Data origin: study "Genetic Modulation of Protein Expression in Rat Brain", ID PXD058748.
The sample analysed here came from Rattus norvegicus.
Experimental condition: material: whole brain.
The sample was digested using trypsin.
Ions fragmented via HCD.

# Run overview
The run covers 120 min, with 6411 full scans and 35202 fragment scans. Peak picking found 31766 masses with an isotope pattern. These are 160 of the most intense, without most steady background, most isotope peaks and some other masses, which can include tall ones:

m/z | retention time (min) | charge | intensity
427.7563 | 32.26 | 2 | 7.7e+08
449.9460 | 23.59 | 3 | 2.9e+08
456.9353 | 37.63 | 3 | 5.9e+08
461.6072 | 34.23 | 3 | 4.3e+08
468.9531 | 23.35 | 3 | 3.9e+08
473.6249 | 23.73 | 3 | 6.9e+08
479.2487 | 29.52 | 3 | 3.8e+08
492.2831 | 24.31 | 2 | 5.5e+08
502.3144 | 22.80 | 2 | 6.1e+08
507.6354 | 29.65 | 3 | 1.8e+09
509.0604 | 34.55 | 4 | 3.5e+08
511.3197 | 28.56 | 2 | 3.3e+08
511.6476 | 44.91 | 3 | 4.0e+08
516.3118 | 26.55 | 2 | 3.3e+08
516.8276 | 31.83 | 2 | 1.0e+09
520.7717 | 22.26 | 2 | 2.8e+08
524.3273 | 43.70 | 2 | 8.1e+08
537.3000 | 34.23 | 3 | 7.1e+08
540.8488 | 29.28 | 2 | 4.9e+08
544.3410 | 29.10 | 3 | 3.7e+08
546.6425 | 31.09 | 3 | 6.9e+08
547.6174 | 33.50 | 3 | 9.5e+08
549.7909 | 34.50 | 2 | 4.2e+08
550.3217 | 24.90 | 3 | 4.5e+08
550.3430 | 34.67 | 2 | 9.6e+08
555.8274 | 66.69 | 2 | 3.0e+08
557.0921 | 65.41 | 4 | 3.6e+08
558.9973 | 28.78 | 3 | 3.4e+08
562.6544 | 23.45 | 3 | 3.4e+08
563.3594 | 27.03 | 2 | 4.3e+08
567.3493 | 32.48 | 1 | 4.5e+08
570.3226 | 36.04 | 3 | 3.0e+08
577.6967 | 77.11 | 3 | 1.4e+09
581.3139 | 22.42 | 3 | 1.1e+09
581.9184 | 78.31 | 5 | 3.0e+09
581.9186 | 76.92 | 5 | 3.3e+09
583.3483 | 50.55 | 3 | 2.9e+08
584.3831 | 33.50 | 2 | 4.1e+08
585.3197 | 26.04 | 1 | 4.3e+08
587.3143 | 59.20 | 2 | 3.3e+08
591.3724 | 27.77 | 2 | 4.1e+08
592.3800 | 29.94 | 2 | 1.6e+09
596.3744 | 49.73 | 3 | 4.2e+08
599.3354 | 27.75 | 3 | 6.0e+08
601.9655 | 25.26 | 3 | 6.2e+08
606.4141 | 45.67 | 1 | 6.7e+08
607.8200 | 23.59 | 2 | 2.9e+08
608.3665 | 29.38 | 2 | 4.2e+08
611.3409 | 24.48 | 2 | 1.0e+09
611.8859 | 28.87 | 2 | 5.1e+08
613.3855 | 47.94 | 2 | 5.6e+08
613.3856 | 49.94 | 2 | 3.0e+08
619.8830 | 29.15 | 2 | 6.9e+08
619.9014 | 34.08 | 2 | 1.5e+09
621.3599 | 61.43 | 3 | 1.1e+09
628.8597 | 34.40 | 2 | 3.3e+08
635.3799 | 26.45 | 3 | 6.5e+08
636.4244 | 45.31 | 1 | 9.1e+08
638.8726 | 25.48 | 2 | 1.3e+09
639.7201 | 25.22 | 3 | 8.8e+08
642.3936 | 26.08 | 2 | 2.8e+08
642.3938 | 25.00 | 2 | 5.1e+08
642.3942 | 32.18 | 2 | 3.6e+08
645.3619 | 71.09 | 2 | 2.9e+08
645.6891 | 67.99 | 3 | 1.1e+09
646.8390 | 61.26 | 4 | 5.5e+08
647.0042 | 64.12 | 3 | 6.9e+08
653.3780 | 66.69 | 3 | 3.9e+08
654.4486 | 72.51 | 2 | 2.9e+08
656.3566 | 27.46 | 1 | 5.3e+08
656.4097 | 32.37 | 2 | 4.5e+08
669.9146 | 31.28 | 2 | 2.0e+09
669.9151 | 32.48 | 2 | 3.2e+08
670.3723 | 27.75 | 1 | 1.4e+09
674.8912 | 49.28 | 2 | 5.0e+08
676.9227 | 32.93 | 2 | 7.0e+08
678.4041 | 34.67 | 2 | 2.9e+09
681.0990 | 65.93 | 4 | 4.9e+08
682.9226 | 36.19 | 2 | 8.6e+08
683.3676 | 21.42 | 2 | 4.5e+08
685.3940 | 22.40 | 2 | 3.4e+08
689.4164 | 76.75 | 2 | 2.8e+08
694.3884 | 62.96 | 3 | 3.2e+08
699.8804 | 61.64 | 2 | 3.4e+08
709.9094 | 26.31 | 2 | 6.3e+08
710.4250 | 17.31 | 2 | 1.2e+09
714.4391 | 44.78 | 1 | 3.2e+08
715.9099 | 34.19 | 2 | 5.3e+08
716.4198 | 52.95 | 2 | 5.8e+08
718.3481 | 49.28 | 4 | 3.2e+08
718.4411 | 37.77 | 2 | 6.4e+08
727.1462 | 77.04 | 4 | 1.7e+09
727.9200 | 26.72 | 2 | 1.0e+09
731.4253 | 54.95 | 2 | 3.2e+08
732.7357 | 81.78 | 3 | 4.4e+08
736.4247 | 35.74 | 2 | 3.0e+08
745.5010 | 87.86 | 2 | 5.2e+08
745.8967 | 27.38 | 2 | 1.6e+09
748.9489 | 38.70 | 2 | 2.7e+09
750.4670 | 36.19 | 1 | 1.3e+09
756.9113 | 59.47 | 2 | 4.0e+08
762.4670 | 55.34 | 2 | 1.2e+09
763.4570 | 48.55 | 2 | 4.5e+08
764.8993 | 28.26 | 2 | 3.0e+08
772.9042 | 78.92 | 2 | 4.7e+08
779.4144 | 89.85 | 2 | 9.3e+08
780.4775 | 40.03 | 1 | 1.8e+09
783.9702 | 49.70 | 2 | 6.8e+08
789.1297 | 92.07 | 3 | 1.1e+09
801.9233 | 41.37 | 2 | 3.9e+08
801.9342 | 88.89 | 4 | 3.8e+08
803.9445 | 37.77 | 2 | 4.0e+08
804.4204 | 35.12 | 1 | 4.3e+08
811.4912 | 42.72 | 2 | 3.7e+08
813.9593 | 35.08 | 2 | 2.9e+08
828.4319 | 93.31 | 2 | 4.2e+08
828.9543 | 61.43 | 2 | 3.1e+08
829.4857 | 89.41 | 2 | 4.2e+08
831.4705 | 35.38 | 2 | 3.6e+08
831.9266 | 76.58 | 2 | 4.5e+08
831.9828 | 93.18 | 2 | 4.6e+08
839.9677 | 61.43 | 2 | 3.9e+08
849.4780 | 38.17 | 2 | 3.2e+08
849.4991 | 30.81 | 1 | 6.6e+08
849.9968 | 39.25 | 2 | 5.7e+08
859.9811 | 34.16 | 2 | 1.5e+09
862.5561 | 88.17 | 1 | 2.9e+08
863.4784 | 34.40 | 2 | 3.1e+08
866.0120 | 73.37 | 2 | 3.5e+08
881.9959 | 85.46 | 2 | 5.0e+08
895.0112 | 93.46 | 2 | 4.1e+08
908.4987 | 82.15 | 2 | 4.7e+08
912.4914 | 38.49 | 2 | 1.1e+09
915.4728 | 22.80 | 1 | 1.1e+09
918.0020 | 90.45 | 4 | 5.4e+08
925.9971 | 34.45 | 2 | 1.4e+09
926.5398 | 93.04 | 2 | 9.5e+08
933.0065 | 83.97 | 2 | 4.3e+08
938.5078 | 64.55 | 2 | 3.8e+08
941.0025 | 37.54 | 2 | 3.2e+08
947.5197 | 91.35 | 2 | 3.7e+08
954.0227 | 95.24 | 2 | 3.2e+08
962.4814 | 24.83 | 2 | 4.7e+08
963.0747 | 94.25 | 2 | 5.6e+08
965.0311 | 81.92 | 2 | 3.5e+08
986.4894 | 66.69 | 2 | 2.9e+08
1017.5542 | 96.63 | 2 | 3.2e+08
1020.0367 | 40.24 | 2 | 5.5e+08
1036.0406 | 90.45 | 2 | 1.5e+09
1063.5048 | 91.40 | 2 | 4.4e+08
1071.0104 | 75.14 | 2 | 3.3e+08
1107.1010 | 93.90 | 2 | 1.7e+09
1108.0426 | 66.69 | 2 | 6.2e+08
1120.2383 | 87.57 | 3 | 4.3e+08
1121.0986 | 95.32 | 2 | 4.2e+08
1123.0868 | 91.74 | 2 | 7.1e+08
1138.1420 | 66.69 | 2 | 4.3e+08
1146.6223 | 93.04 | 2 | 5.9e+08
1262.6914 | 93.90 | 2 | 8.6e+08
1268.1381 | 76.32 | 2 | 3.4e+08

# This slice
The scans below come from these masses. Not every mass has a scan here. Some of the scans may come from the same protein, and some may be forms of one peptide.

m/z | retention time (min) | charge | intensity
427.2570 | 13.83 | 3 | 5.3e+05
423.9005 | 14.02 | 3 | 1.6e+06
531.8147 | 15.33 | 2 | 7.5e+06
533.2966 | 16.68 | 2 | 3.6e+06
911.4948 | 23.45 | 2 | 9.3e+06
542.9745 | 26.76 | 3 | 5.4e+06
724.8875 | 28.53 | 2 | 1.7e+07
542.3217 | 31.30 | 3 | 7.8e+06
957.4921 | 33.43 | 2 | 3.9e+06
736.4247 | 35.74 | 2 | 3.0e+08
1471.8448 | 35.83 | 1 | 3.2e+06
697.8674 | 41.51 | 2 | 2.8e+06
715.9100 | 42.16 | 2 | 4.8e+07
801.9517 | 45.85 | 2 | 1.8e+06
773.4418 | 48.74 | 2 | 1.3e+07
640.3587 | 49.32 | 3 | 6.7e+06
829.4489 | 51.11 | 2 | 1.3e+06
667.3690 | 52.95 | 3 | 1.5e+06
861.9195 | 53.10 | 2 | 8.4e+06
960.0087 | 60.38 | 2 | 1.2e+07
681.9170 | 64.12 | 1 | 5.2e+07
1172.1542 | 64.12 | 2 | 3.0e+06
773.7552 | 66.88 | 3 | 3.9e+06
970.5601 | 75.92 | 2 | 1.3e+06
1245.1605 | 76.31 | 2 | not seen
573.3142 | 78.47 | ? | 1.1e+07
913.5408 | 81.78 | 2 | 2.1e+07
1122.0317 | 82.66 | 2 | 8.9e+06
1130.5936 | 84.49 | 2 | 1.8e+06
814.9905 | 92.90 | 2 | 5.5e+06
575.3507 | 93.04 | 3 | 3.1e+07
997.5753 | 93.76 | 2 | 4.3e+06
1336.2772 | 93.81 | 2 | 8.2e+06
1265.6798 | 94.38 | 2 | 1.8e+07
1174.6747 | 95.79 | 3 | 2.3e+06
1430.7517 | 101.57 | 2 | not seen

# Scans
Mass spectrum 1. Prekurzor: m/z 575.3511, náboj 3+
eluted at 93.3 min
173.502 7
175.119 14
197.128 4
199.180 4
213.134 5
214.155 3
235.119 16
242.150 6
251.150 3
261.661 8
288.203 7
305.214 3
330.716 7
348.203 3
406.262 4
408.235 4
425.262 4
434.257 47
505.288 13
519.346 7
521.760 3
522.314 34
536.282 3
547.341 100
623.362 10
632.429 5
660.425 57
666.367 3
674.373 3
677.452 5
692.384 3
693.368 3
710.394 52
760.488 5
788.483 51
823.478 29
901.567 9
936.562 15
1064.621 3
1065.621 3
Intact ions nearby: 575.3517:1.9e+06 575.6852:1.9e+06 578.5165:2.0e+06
Interpretation: [TMTpro]-ELLQLLSTPHLR
Reliability: 0.99
Alternatives: none
Fragment matches:
y1	175.119
y3^2+	213.134
int. LQ-CO	214.155
int. PH	235.119
int. LQ	242.150
int. HL	251.150
y4^2+	261.661
y2	288.203
intact tag	305.214
int. PHL	348.203
a1	406.262
y3-NH3	408.235
y3	425.262
b1	434.257
y4-NH3	505.288
a2	519.346
y4	522.314
b2	547.341
y5	623.362
a3	632.429
b3	660.425
y6-H2O	692.384
y6-NH3	693.368
y6	710.394
a4	760.488
b4	788.483
y7	823.478
b5	901.567
y8	936.562
y9	1064.621
y9 13C	1065.621

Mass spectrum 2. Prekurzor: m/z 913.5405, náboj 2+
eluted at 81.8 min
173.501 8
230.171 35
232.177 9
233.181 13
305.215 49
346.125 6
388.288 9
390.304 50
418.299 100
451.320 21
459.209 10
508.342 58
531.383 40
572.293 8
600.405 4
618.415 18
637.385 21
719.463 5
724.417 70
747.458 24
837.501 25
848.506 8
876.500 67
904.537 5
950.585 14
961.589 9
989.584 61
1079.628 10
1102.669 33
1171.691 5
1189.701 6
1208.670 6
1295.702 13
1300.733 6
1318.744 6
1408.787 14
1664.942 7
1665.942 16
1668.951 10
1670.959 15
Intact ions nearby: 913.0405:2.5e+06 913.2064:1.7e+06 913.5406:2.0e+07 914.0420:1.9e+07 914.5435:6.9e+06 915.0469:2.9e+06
Interpretation: [TMTpro]-ILSEELISEGK[TMTpro]
Reliability: 0.99
Alternatives: none
Fragment matches:
intact tag	305.215
int. SEE	346.125
a1	390.304
b1	418.299
y1	451.320
int. LSEE	459.209
y2	508.342
b2	531.383
b3-H2O	600.405
b3	618.415
y3	637.385
a4	719.463
y4	724.417
b4	747.458
y5	837.501
a5	848.506
b5	876.500
p-H2O^2+	904.537
y6	950.585
a6	961.589
b6	989.584
y7	1079.628
b7	1102.669
b8-H2O	1171.691
b8	1189.701
y8	1208.670
y9	1295.702
b9-H2O	1300.733
b9	1318.744
y10	1408.787

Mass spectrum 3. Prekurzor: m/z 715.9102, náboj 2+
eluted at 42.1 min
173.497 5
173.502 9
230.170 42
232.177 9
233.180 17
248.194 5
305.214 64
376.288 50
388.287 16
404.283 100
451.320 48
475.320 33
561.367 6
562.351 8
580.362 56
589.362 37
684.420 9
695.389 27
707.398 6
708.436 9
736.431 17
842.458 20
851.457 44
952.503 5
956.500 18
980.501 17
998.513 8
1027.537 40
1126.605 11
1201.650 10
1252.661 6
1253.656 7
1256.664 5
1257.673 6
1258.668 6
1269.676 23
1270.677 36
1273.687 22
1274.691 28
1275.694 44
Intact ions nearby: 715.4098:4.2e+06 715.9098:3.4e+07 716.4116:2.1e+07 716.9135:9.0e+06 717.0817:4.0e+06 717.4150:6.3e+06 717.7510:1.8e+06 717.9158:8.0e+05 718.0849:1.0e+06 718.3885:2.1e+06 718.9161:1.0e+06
Interpretation: [TMTpro]-VASMASEK[TMTpro]
Reliability: 0.60
Alternatives: anything else (0.40)
Fragment matches:
intact tag	305.214
a1	376.288
b1	404.283
y1	451.320
b2	475.320
b3	562.351
y2	580.362
p-NH3^2+	707.398
b6	851.457
a7	952.503
y6	956.500
b7	980.501
y7	1027.537

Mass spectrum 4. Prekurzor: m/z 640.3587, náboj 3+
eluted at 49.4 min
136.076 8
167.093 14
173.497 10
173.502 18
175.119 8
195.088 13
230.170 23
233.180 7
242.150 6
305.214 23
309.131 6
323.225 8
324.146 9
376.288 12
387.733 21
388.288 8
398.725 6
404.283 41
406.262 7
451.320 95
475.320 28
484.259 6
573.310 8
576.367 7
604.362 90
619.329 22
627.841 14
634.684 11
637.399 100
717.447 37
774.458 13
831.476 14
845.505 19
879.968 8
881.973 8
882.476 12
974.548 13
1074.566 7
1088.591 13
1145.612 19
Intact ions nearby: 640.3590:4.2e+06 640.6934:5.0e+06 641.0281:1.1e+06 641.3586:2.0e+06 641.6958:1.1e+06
Interpretation: [TMTpro]-LDALGAEDRLTVDAR
Reliability: 0.90
Alternatives: none
Fragment matches:
y1	175.119
int. ALG	242.150
intact tag	305.214
a3	576.367
b3	604.362
p-NH3^3+	634.684
b4	717.447
b6	845.505
b7	974.548

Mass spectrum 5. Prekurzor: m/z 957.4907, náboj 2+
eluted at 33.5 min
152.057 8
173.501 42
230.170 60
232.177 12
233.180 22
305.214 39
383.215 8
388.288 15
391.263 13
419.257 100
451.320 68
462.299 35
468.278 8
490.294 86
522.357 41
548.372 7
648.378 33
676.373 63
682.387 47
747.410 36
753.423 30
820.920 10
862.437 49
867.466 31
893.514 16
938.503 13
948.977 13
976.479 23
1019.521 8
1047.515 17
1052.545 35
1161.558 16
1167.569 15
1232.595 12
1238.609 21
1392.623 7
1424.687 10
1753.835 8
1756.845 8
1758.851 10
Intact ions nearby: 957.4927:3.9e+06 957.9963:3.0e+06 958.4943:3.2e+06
Interpretation: [TMTpro]-NAWADNANAC[Carbamidomethyl]AK[TMTpro]
Reliability: 0.99
Alternatives: none
Fragment matches:
intact tag	305.214
a1	391.263
b1	419.257
y1	451.320
a2	462.299
b2	490.294
y2	522.357
a3	648.378
b3	676.373
y3	682.387
b4	747.410
y4	753.423
b5	862.437
y5	867.466
y6	938.503
p-NH3^2+	948.977
b6	976.479
a7	1019.521
b7	1047.515
y7	1052.545
b8	1161.558
y8	1167.569
b9	1232.595
y9	1238.609
b10	1392.623
y10	1424.687

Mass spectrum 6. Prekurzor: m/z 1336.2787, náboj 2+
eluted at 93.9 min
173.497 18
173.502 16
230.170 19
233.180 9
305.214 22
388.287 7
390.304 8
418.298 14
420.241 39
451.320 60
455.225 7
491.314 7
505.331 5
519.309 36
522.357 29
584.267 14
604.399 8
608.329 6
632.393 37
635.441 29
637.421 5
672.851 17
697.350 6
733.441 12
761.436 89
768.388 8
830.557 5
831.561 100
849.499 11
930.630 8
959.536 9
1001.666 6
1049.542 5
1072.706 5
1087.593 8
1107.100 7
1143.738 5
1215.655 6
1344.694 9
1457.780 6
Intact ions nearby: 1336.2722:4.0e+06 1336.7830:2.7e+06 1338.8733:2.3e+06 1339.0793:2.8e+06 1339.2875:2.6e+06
Interpretation: [TMTpro]-DVLEPTQQELAAAAVPVLAK[TMTpro]
Reliability: 0.99
Alternatives: none
Fragment matches:
intact tag	305.214
b1	420.241
y1	451.320
int. PTQQ	455.225
a2	491.314
y2-NH3	505.331
b2	519.309
y2	522.357
int. PTQQE	584.267
a3	604.399
b3	632.393
y3	635.441
int. PTQQEL	697.350
a4	733.441
b4	761.436
y5	831.561
y6	930.630
b6	959.536
y7	1001.666
y8	1072.706
b7	1087.593
y9	1143.738
b8	1215.655
b9	1344.694
b10	1457.780

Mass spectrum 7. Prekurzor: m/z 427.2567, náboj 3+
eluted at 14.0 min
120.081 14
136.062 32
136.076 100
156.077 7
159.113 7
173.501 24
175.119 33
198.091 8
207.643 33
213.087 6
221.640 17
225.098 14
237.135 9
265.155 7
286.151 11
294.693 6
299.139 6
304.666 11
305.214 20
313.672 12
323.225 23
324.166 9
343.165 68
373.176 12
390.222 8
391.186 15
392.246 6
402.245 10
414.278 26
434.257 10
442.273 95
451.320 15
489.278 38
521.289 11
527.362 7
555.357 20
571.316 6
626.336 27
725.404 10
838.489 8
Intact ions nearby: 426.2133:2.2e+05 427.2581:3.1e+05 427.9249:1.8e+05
Interpretation: [TMTpro]-HLVHSVQR
Reliability: 0.99
Alternatives: none
Fragment matches:
y1	175.119
b1^2+	221.640
int. HS	225.098
int. VH	237.135
y2-NH3	286.151
y5-H2O^2+	304.666
intact tag	305.214
y5^2+	313.672
int. VHS	324.166
y3	402.245
a1	414.278
b1	442.273
y4	489.278
a2	527.362
b2	555.357
y5	626.336
y6	725.404
y7	838.489

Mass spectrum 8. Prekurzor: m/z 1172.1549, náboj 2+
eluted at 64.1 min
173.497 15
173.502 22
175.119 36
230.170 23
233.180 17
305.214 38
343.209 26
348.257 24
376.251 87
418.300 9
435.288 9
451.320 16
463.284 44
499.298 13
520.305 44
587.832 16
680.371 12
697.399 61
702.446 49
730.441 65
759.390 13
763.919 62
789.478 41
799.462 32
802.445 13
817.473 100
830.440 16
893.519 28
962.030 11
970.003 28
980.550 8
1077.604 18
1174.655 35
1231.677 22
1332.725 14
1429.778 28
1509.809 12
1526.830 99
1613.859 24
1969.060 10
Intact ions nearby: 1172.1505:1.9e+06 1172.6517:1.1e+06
Interpretation: [TMTpro]-ASGPLSPPTGPPSPVPTGPAVR
Reliability: 0.99
Alternatives: none
Fragment matches:
y1	175.119
intact tag	305.214
a1	348.257
b1	376.251
a2	435.288
b2	463.284
y5	499.298
b3	520.305
y12^2+	587.832
y7-NH3	680.371
y7	697.399
a5	702.446
b5	730.441
y16^2+	763.919
a6	789.478
b6-H2O	799.462
b6	817.473
y9	893.519
y10	980.550
y11	1077.604
y12	1174.655
y13	1231.677
y14	1332.725
y15	1429.778
y16-NH3	1509.809
y16	1526.830
y17	1613.859

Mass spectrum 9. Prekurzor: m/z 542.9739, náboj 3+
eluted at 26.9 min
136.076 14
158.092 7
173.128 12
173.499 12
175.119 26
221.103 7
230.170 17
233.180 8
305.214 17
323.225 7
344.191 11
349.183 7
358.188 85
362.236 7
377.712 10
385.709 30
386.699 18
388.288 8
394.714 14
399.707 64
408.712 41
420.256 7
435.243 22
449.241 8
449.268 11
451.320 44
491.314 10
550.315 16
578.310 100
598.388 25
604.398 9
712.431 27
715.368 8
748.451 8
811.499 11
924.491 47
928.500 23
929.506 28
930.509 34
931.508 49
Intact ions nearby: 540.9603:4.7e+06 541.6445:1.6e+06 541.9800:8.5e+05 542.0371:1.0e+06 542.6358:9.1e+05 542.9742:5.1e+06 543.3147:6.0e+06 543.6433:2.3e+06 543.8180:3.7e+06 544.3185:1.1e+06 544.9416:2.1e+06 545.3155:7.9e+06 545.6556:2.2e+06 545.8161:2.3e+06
Interpretation: [TMTpro]-GSEHTVNFK[TMTpro]
Reliability: 0.99
Alternatives: none
Fragment matches:
intact tag	305.214
b4-H2O^2+	349.183
b4^2+	358.188
b1	362.236
b5-H2O^2+	399.707
b5^2+	408.712
b6-H2O^2+	449.241
b2	449.268
y1	451.320
a3	550.315
b3	578.310
y2	598.388
y3	712.431
b4	715.368
y4	811.499

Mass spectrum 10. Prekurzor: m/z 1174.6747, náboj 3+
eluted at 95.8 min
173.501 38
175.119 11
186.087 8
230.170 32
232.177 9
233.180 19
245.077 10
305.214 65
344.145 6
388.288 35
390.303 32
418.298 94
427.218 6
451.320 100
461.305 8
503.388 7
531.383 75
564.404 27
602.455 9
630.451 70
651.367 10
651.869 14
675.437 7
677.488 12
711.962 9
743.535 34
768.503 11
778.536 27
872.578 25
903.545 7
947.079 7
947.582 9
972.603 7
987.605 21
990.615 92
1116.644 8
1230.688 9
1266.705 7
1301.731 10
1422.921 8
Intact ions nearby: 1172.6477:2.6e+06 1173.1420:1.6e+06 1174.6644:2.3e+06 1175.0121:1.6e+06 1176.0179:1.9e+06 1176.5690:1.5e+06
Interpretation: [TMTpro]-LLVLEDENANVDEVELK[TMTpro]PDTLIK[TMTpro]
Reliability: 0.99
Alternatives: none
Fragment matches:
int. NA	186.087
int. ED	245.077
intact tag	305.214
int. VDE	344.145
a1	390.303
b1	418.298
int. PDTL	427.218
y1	451.320
a2	503.388
b2	531.383
y2	564.404
a3	602.455
b3	630.451
int. ELK[TMTpro]	675.437
y3	677.488
y7^2+	711.962
b4	743.535
y8^2+	768.503
y4	778.536
b5	872.578
y11^2+	947.079
y11^2+ 13C	947.582
y6-H2O	972.603
b6	987.605
y6	990.615
b7	1116.644
b8	1230.688
b17^2+	1266.705
b9	1301.731
y7	1422.921

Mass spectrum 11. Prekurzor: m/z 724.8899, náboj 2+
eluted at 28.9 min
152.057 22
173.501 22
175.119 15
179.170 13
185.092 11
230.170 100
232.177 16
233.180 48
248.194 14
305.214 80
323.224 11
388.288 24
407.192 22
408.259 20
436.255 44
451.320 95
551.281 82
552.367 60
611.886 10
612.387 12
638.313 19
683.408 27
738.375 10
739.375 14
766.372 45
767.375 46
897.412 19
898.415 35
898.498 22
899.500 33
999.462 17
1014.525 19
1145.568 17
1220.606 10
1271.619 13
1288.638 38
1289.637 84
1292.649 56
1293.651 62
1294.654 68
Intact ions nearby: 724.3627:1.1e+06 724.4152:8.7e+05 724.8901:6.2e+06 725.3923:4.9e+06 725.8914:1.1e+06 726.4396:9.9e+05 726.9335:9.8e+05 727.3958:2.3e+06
Interpretation: [TMTpro]-MDSQMTK[TMTpro]
Reliability: 0.99
Alternatives: none
Fragment matches:
intact tag	305.214
a1	408.259
b1	436.255
y1	451.320
b2	551.281
y2	552.367
b3	638.313
y3	683.408
a4	738.375
b4	766.372
b5	897.412
y5	898.498

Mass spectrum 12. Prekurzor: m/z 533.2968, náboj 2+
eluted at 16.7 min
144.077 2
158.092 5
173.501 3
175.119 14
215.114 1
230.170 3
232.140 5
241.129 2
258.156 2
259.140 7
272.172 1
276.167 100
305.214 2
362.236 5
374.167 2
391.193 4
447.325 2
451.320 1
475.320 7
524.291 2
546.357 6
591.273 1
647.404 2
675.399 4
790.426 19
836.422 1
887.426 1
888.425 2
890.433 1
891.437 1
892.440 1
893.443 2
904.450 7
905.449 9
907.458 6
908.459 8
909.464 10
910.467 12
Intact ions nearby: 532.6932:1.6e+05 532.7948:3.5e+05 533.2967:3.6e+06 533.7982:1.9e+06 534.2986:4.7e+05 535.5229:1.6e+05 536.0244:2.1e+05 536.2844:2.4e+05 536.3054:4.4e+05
Interpretation: [TMTpro]-GLAEDTR
Reliability: 0.99
Alternatives: none
Fragment matches:
y1-NH3	158.092
y1	175.119
y2-H2O	258.156
y2-NH3	259.140
y2	276.167
intact tag	305.214
b1	362.236
y3-NH3	374.167
y3	391.193
a2	447.325
b2	475.320
p-H2O^2+	524.291
b3	546.357
y5	591.273
a4	647.404
b4	675.399
b5	790.426

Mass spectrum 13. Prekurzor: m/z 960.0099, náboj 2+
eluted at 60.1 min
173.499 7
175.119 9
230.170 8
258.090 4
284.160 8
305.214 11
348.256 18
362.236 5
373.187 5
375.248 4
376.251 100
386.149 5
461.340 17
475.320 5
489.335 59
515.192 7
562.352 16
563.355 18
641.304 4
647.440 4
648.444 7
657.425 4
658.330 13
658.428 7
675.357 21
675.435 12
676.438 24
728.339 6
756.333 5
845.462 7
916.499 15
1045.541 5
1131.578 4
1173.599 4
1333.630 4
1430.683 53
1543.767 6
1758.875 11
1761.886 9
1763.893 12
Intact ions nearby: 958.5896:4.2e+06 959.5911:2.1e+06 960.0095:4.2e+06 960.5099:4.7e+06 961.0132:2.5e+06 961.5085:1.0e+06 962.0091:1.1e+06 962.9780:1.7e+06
Interpretation: [TMTpro]-AIPC[Carbamidomethyl]QEAGLPFQQR
Reliability: 0.99
Alternatives: none
Fragment matches:
y1	175.119
int. PC[Carbamidomethyl]	258.090
intact tag	305.214
a1	348.256
int. PFQ	373.187
b1	376.251
int. PC[Carbamidomethyl]Q	386.149
a2	461.340
b2	489.335
int. PC[Carbamidomethyl]QE	515.192
y5-NH3	658.330
y5	675.357
y7	845.462
y8	916.499
y9	1045.541
b8	1131.578
y10	1173.599
y11	1333.630
y12	1430.683
y13	1543.767

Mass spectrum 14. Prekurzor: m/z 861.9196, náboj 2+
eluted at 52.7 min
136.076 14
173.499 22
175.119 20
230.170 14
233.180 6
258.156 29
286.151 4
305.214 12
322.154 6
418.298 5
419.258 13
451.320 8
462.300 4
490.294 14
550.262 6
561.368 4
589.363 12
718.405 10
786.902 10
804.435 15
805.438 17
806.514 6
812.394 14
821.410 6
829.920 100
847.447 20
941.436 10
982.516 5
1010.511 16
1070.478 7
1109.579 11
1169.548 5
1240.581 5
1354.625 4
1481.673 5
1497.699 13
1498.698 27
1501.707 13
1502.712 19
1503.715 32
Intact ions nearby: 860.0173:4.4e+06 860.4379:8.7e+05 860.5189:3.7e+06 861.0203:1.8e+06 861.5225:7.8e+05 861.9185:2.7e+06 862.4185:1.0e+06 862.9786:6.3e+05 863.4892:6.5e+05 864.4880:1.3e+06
Interpretation: [TMTpro]-NAVEEYVYEM[Oxidation]R
Reliability: 0.99
Alternatives: none
Fragment matches:
imm Y	136.076
y1	175.119
y2-CH4SO	258.156
intact tag	305.214
y2	322.154
b1	419.258
a2	462.300
b2	490.294
y4-CH4SO	550.262
a3	561.368
b3	589.363
b4	718.405
y6-CH4SO	812.394
p-CH4SO^2+	829.920
b5	847.447
y7-CH4SO	941.436
a6	982.516
b6	1010.511
y8-CH4SO	1070.478
b7	1109.579
y9-CH4SO	1169.548
y10-CH4SO	1240.581

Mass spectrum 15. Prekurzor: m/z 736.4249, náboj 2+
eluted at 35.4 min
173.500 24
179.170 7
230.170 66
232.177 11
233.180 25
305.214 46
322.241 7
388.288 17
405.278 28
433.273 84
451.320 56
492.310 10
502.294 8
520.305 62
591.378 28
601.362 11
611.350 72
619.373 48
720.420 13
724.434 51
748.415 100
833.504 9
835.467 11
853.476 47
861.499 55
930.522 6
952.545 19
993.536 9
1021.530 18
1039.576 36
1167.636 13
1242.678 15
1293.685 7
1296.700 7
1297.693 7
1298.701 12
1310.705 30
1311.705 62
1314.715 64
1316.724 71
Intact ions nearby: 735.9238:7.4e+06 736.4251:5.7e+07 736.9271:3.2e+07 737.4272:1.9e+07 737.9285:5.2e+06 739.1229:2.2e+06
Interpretation: [TMTpro]-QSVELC[Carbamidomethyl]K[TMTpro]
Reliability: 0.99
Alternatives: none
Fragment matches:
intact tag	305.214
a1	405.278
b1	433.273
y1	451.320
a2	492.310
b2-H2O	502.294
b2	520.305
a3	591.378
b3-H2O	601.362
y2	611.350
b3	619.373
a4	720.420
y3	724.434
b4	748.415
a5	833.504
y4-H2O	835.467
y4	853.476
b5	861.499
y5	952.545
a6	993.536
b6	1021.530
y6	1039.576

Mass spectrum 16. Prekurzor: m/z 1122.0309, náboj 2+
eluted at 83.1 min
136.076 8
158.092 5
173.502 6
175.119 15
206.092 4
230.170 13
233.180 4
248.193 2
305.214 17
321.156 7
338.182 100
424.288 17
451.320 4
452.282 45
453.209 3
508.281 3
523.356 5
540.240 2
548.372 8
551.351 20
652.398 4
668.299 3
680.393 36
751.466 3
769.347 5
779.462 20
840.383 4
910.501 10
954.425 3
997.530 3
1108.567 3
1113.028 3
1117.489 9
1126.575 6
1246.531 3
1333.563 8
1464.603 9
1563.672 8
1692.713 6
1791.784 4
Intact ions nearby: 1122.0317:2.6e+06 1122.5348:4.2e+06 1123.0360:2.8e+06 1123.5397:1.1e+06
Interpretation: [TMTpro]-FVEVMSEYNATQSDYR
Reliability: 0.99
Alternatives: none
Fragment matches:
imm Y	136.076
y1-NH3	158.092
y1	175.119
intact tag	305.214
y2-NH3	321.156
y2	338.182
a1	424.288
b1	452.282
y3	453.209
a2	523.356
y4	540.240
b2	551.351
a3	652.398
y5	668.299
b3	680.393
a4	751.466
y6	769.347
b4	779.462
y7	840.383
b5	910.501
y8	954.425
b6	997.530
b7-H2O	1108.567
p-H2O^2+	1113.028
y9	1117.489
b7	1126.575
y10	1246.531
y11	1333.563
y12	1464.603
y13	1563.672
y14	1692.713
y15	1791.784

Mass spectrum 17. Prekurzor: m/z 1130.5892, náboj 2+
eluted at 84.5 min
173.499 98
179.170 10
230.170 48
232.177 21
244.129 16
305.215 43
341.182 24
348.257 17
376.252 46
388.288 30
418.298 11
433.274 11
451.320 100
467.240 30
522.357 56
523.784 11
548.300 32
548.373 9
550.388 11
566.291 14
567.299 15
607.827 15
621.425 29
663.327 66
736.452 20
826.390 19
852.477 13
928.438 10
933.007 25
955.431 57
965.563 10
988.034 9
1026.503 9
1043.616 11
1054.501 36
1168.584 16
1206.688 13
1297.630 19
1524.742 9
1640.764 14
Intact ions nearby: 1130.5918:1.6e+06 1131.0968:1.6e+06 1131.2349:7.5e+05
Interpretation: [TMTpro]-AGDDYEVLELDDVAK[TMTpro]
Reliability: 0.99
Alternatives: none
Fragment matches:
intact tag	305.215
a1	348.257
b1	376.252
b2	433.274
y1	451.320
y2	522.357
b3	548.300
y3	621.425
b4	663.327
y4	736.452
b5	826.390
b6	955.431
a7	1026.503
b7	1054.501
y8	1206.688
b11	1524.742

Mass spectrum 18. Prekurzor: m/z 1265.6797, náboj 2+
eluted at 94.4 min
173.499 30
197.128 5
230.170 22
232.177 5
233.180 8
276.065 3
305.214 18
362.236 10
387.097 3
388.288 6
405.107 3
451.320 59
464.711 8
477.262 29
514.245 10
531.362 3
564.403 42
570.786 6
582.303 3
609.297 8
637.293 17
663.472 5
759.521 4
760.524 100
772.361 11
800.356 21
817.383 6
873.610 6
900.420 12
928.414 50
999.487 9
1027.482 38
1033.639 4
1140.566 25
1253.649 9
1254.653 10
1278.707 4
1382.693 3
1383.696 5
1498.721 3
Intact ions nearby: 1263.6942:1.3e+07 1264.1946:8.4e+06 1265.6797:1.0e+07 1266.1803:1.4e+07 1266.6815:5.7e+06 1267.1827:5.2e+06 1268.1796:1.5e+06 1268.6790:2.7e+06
Interpretation: [TMTpro]-GDC[Carbamidomethyl]YQVLIEDC[Carbamidomethyl]IPVLK[TMTpro]
Reliability: 0.99
Alternatives: none
Fragment matches:
int. PV	197.128
int. DC[Carbamidomethyl]	276.065
intact tag	305.214
b1	362.236
int. EDC[Carbamidomethyl]-H2O	387.097
int. EDC[Carbamidomethyl]	405.107
y1	451.320
b2	477.262
y2	564.403
a3	609.297
b3	637.293
y3	663.472
y4	760.524
a4	772.361
b4	800.356
y5	873.610
a5	900.420
b5	928.414
a6	999.487
b6	1027.482
y6	1033.639
b7	1140.566
b8	1253.649
b8 13C	1254.653
b9	1382.693
b9 13C	1383.696

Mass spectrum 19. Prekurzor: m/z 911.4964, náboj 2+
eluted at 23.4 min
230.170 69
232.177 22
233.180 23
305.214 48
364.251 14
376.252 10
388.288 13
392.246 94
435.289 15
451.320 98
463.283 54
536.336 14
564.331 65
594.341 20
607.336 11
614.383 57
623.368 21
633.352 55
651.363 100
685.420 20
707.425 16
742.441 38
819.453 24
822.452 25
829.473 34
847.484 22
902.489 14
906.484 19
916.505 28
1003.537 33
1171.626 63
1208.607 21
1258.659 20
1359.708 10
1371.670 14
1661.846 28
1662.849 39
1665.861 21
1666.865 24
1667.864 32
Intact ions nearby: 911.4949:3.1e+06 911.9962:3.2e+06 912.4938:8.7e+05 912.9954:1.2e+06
Interpretation: [TMTpro]-SATSPASSSGAYK[TMTpro]
Reliability: 0.99
Alternatives: none
Fragment matches:
intact tag	305.214
a1	364.251
b1	392.246
a2	435.289
y1	451.320
b2	463.283
a3	536.336
b3	564.331
y2	614.383
a4	623.368
b4-H2O	633.352
b4	651.363
y3	685.420
y4	742.441
b6	819.453
y5	829.473
p-H2O^2+	902.489
b7	906.484
y6	916.505
y7	1003.537
y9	1171.626
b11	1208.607
y10	1258.659
y11	1359.708
b12	1371.670

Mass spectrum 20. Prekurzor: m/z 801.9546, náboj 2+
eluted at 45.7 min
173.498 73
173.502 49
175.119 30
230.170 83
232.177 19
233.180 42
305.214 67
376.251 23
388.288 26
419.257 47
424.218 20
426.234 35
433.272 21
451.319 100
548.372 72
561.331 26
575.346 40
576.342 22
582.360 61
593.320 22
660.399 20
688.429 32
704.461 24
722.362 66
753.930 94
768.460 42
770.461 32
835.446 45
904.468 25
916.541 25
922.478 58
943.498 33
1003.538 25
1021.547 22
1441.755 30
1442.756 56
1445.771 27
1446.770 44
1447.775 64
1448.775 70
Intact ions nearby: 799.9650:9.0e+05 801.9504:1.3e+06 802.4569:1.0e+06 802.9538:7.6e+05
Interpretation: [TMTpro]-NSSELSVMK[TMTpro]
Reliability: 0.99
Alternatives: none
Fragment matches:
intact tag	305.214
b1	419.257
y1	451.319
y2	582.360
b3	593.320
b4	722.362
y4	768.460
b5	835.446
b6-H2O	904.468
b6	922.478
b7-H2O	1003.538
b7	1021.547

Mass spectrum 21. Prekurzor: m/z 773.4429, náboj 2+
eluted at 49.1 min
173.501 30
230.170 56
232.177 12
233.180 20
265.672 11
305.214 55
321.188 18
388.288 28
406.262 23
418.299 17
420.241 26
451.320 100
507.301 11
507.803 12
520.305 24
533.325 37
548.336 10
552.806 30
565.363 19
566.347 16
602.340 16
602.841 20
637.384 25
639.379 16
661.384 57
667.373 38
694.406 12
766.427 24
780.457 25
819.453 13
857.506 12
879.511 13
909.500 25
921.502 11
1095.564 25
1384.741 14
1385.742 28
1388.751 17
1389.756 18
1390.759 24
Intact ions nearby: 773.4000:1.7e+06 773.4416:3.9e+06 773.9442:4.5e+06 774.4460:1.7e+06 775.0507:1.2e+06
Interpretation: [TMTpro]-TNFIEADK[TMTpro]
Reliability: 0.99
Alternatives: none
Fragment matches:
intact tag	305.214
b1	406.262
y1	451.320
b2	520.305
y2-H2O	548.336
y2	566.347
y3	637.384
a3	639.379
b3	667.373
y4	766.427
b4	780.457
y5	879.511
b5	909.500
b7	1095.564

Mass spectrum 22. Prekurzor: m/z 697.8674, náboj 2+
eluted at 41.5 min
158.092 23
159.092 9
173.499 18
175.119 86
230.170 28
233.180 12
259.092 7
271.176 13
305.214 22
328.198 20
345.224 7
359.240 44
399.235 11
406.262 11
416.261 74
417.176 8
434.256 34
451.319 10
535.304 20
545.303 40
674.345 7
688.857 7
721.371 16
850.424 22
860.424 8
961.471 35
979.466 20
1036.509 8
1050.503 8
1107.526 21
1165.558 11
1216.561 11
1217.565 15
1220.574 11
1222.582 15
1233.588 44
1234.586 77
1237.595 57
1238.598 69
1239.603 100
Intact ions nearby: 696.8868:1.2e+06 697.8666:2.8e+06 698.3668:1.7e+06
Interpretation: [TMTpro]-ETWEEAGLR
Reliability: 0.99
Alternatives: none
Fragment matches:
y1-NH3	158.092
imm W	159.092
y1	175.119
int. EE	259.092
y2-NH3	271.176
intact tag	305.214
y3-NH3	328.198
y3	345.224
y4-NH3	399.235
a1	406.262
y4	416.261
int. TWE	417.176
b1	434.256
b2	535.304
y5	545.303
y6	674.345
p-H2O^2+	688.857
b4	850.424
y7	860.424
y8	961.471
b5	979.466
b6	1050.503
b7	1107.526

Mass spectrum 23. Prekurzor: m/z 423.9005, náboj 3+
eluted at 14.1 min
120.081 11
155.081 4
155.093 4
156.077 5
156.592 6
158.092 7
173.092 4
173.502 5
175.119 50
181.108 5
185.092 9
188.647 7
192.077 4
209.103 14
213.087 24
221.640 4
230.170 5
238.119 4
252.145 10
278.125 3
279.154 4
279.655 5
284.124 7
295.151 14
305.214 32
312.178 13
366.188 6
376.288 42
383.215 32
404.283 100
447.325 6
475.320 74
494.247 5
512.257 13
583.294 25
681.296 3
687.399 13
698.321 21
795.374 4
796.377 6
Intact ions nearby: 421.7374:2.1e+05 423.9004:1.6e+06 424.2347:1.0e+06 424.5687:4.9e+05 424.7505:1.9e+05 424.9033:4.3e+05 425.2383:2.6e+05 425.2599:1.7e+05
Interpretation: [TMTpro]-VAPDAEAHR
Reliability: 0.99
Alternatives: none
Fragment matches:
y2^2+	156.592
y1-NH3	158.092
y1	175.119
int. AH-CO	181.108
int. PD-CO	185.092
int. AH	209.103
int. PD	213.087
int. APD	284.124
y2-NH3	295.151
intact tag	305.214
y2	312.178
y3-NH3	366.188
a1	376.288
y3	383.215
b1	404.283
a2	447.325
b2	475.320
y4-H2O	494.247
y4	512.257
y5	583.294
y6-NH3	681.296
b4	687.399
y6	698.321
y7	795.374

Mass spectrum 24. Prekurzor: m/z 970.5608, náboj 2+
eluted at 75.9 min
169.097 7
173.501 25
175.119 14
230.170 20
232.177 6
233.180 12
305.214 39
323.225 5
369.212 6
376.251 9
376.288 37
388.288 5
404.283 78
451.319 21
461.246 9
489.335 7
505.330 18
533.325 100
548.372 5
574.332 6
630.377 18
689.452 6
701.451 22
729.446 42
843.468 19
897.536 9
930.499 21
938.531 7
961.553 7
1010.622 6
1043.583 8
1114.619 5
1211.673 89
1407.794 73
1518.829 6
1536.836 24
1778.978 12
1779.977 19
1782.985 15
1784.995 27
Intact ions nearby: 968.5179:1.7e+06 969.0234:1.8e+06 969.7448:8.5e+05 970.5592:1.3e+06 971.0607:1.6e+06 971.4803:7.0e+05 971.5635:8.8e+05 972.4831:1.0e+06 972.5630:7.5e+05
Interpretation: [TMTpro]-VEPVPAISPATLGAASR
Reliability: 0.99
Alternatives: none
Fragment matches:
int. PA	169.097
y1	175.119
intact tag	305.214
int. PAIS	369.212
a1	376.288
b1	404.283
y5	461.246
a2	505.330
b2	533.325
y6	574.332
b3	630.377
a4	701.451
b4	729.446
y9	843.468
b6	897.536
y10	930.499
p-H2O^2+	961.553
b7	1010.622
y11	1043.583
y12	1114.619
y13	1211.673
y15	1407.794
y16-H2O	1518.829
y16	1536.836

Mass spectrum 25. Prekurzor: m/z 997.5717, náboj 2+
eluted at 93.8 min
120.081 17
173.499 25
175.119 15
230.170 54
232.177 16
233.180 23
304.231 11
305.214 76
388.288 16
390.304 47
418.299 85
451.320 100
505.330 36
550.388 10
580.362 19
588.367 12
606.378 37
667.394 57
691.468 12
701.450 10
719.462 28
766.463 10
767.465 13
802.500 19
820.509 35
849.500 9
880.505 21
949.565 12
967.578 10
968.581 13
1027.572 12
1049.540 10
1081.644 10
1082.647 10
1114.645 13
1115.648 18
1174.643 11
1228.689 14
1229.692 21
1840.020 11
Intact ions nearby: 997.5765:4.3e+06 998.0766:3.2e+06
Interpretation: [TMTpro]-ISTLTFFNVSEK[TMTpro]
Reliability: 0.99
Alternatives: none
Fragment matches:
imm F	120.081
intact tag	305.214
a1	390.304
b1	418.299
y1	451.320
b2	505.330
y2	580.362
b3-H2O	588.367
b3	606.378
y3	667.394
a4	691.468
b4-H2O	701.450
b4	719.462
y4	766.463
b5-H2O	802.500
b5	820.509
y5	880.505
b6-H2O	949.565
b6	967.578
y6	1027.572
b7	1114.645
y7	1174.643
b8	1228.689

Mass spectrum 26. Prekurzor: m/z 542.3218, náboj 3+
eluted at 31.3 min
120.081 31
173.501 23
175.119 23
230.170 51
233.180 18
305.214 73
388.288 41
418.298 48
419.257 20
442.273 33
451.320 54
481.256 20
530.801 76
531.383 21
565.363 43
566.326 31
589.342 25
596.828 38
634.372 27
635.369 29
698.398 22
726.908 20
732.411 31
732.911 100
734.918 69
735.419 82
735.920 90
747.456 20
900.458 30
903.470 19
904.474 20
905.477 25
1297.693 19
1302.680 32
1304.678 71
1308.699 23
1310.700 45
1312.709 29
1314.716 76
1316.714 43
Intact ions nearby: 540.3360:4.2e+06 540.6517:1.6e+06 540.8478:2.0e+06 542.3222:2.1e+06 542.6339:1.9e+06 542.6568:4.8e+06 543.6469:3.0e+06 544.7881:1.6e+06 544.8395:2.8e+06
Interpretation: [TMTpro]-LLREEDNK[TMTpro]
Reliability: 0.99
Alternatives: none
Fragment matches:
intact tag	305.214
b1	418.298
y1	451.320
b6^2+	530.801
b2	531.383
y2	565.363

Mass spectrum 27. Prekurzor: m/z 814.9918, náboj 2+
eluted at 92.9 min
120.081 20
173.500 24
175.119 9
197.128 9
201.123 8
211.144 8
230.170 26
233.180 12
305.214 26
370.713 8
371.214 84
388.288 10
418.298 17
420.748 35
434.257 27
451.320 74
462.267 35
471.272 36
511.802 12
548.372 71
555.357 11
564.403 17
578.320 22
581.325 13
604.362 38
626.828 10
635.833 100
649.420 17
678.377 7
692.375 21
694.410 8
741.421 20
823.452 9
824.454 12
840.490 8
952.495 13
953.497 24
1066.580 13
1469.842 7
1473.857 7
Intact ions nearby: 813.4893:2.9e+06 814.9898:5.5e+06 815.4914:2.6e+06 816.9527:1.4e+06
Interpretation: [TMTpro]-EFLEELLK[TMTpro]
Reliability: 0.90
Alternatives: [TMTpro]-EFLEEIIK[TMTpro] (0.10)
Fragment matches (first sequence):
imm F	120.081
intact tag	305.214
b1	434.257
y1	451.320
y2	564.403
b2	581.325
b3	694.410
b4	823.452
b5	952.495
Apparently also in the isolation window: [TMTpro]-GLEHVTVDDLVAEITPK[TMTpro] (3+), giving y2 548.372, b3 604.362, y3 649.420, b4 741.421, b5 840.490

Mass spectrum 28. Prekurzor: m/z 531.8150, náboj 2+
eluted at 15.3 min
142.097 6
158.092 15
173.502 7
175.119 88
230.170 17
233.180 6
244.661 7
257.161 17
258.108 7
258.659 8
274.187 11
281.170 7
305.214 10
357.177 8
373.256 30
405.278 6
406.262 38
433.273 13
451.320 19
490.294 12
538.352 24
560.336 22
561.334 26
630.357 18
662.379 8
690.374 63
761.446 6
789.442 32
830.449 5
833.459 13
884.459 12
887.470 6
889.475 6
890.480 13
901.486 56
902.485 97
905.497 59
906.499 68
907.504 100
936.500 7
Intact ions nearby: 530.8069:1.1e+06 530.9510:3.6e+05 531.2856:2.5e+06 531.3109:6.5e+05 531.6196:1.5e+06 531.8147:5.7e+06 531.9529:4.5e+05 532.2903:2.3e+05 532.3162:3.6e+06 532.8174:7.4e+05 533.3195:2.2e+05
Interpretation: [TMTpro]-QGAEVVR
Reliability: 0.99
Alternatives: none
Fragment matches:
y1-NH3	158.092
y1	175.119
y2-NH3	257.161
int. GAE	258.108
y2	274.187
intact tag	305.214
int. GAEV	357.177
y3	373.256
a1	405.278
b1	433.273
b2	490.294
b3	561.334
y6	630.357
a4	662.379
b4	690.374
a5	761.446
b5	789.442

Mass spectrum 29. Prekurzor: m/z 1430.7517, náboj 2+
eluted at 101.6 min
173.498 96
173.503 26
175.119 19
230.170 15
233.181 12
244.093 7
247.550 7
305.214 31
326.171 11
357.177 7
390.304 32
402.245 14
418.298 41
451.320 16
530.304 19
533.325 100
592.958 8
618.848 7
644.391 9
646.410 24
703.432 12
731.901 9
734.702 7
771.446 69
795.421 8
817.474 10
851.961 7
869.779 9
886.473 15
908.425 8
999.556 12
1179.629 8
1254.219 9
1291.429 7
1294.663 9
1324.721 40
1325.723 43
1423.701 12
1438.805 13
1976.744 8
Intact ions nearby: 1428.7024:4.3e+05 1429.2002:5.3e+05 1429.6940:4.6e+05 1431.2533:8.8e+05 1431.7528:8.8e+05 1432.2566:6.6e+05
Interpretation: [TMTpro]-LDLGNNEFSELPEVLDQIQNLR
Reliability: 0.99
Alternatives: none
Fragment matches:
y1	175.119
int. NE	244.093
intact tag	305.214
int. PEV	326.171
int. LDQ	357.177
a1	390.304
y3	402.245
b1	418.298
y4	530.304
b2	533.325
b3	646.410
b4	703.432
y6	771.446
b5	817.474
y7	886.473
y8	999.556
b9	1294.663
y11	1324.721
y11 13C	1325.723
b10	1423.701

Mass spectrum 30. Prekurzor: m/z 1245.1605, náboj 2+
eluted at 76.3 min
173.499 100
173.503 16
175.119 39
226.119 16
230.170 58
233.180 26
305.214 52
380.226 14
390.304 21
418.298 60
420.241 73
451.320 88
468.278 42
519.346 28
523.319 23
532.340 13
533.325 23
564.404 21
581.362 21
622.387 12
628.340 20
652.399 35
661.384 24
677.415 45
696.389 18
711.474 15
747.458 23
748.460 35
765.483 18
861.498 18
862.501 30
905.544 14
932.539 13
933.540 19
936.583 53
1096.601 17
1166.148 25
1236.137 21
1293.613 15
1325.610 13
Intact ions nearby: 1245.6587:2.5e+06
Interpretation: [TMTpro]-GGLEGQSSVSMTDPQFLK[TMTpro]
Reliability: 0.90
Alternatives: none
Fragment matches:
intact tag	305.214
y1	451.320
b3	532.340
y2	564.404
b4	661.384
y3	711.474
y5	936.583

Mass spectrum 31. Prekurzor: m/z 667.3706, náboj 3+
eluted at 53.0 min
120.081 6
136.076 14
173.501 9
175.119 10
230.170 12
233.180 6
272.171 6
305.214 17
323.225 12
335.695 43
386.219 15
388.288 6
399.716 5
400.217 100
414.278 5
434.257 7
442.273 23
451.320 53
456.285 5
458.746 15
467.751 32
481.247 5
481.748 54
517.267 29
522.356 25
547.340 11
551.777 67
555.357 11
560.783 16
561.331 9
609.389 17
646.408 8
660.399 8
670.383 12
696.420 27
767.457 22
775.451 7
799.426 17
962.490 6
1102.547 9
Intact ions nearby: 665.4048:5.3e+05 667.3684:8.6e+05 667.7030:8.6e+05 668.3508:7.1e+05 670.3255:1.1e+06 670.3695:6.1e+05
Interpretation: [TMTpro]-HLDEYASIASSAK[TMTpro]
Reliability: 0.99
Alternatives: none
Fragment matches:
imm Y	136.076
intact tag	305.214
b3^2+	335.695
b4^2+	400.217
a1	414.278
b1	442.273
y1	451.320
b5^2+	481.748
b6^2+	517.267
y2	522.356
b7-H2O^2+	551.777
b2	555.357
b7^2+	560.783
y3	609.389
b3	670.383
y4	696.420
y5	767.457
b4	799.426
b5	962.490
b7-H2O	1102.547

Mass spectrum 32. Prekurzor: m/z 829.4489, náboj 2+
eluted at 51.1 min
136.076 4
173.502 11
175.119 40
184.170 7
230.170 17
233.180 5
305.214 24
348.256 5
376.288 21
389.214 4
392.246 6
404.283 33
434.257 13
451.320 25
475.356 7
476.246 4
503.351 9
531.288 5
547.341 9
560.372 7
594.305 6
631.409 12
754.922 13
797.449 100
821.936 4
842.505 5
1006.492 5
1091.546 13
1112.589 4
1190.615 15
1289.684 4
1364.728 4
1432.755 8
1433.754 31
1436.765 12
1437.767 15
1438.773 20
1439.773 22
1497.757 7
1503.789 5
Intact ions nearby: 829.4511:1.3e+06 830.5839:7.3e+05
Interpretation: [TMTpro]-VVGAM[Oxidation]QLYSVDR
Reliability: 0.99
Alternatives: none
Fragment matches:
imm Y	136.076
y1	175.119
intact tag	305.214
a1	376.288
y3	389.214
b1	404.283
a2	475.356
y4	476.246
b2	503.351
b3	560.372
b4	631.409
p-CH4SO^2+	797.449
b6-CH4SO	842.505
y10-CH4SO	1091.546
y11-CH4SO	1190.615

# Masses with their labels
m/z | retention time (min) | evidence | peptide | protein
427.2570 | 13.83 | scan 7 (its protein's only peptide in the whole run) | [TMTpro]-HLVHSVQR | Dlgap4 (rests on one peptide)
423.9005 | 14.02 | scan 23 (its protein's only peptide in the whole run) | [TMTpro]-VAPDAEAHR | Cspg4 (rests on one peptide)
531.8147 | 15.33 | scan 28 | [TMTpro]-QGAEVVR | Nmral1
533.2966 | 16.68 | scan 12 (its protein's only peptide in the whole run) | [TMTpro]-GLAEDTR | Phf6 (rests on one peptide)
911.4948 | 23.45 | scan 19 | [TMTpro]-SATSPASSSGAYK[TMTpro] | Arhgef33
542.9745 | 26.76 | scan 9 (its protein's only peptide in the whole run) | [TMTpro]-GSEHTVNFK[TMTpro] | Ca8 (rests on one peptide)
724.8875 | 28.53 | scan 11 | [TMTpro]-MDSQMTK[TMTpro] | Stx1b
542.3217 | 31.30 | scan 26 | [TMTpro]-LLREEDNK[TMTpro] | Smap1
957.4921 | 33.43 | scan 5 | [TMTpro]-NAWADNANAC[Carbamidomethyl]AK[TMTpro] | Sacm1l
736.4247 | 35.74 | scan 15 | [TMTpro]-QSVELC[Carbamidomethyl]K[TMTpro] | Cltc
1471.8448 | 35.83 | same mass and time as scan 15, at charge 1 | [TMTpro]-QSVELC[Carbamidomethyl]K[TMTpro] | Cltc
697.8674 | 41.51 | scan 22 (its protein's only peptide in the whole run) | [TMTpro]-ETWEEAGLR | Nudt15 (rests on one peptide)
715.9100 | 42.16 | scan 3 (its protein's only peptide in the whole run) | [TMTpro]-VASMASEK[TMTpro] (uncertain) | SERPINB14 of Gallus gallus, a contaminant, if the peptide is right (rests on one peptide)
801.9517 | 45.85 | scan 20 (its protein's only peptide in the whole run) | [TMTpro]-NSSELSVMK[TMTpro] | Eps8 (rests on one peptide)
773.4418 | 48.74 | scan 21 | [TMTpro]-TNFIEADK[TMTpro] | Arfgef1
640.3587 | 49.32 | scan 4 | [TMTpro]-LDALGAEDRLTVDAR | Nudt5
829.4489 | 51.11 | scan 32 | [TMTpro]-VVGAM[Oxidation]QLYSVDR | Cltc
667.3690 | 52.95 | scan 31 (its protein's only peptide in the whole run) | [TMTpro]-HLDEYASIASSAK[TMTpro] | Lpcat2 (rests on one peptide)
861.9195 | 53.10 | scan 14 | [TMTpro]-NAVEEYVYEM[Oxidation]R | Hspa4
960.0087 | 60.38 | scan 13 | [TMTpro]-AIPC[Carbamidomethyl]QEAGLPFQQR | Mpp3
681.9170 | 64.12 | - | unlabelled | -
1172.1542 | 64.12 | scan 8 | [TMTpro]-ASGPLSPPTGPPSPVPTGPAVR | Tsc2
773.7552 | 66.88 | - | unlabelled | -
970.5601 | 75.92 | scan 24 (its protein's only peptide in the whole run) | [TMTpro]-VEPVPAISPATLGAASR | Foxk2 (rests on one peptide)
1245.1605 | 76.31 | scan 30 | [TMTpro]-GGLEGQSSVSMTDPQFLK[TMTpro] | Lrrc7
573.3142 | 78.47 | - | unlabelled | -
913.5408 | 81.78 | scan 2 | [TMTpro]-ILSEELISEGK[TMTpro] | Nudt5
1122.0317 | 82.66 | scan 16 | [TMTpro]-FVEVMSEYNATQSDYR | Stx1a
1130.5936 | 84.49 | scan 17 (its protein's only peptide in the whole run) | [TMTpro]-AGDDYEVLELDDVAK[TMTpro] | Pja2 (rests on one peptide)
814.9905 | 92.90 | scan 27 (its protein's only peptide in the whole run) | [TMTpro]-EFLEELLK[TMTpro] | Frmpd3 (rests on one peptide)
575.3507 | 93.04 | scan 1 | [TMTpro]-ELLQLLSTPHLR | Mpp3
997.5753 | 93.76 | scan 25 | [TMTpro]-ISTLTFFNVSEK[TMTpro] | Opcml
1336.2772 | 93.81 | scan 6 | [TMTpro]-DVLEPTQQELAAAAVPVLAK[TMTpro] | Akap12
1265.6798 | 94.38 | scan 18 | [TMTpro]-GDC[Carbamidomethyl]YQVLIEDC[Carbamidomethyl]IPVLK[TMTpro] | Sms
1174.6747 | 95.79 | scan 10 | [TMTpro]-LLVLEDENANVDEVELK[TMTpro]PDTLIK[TMTpro] | Cul1
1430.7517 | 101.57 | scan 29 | [TMTpro]-LDLGNNEFSELPEVLDQIQNLR | Lrrc7

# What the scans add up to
- Scans 1 and 13: 2 peptides of MAGUK p55 subfamily member 3 (Mpp3, O88954). These scans cover residues 90-101 and 244-257 of its 585 residues.
- Scans 2 and 4: 2 peptides of ADP-sugar pyrophosphatase (Nudt5, Q6AY63). These scans cover residues 17-27 and 182-196 of its 219 residues.
- Scans 15 and 32: 2 peptides of Clathrin heavy chain 1 (Cltc, P11442). These scans cover residues 177-188 and 1523-1529 of its 1675 residues.
- Scans 29 and 30: 2 peptides of Leucine-rich repeat-containing protein 7 (Lrrc7, P70587). These scans cover residues 189-210 and 1150-1167 of its 1490 residues.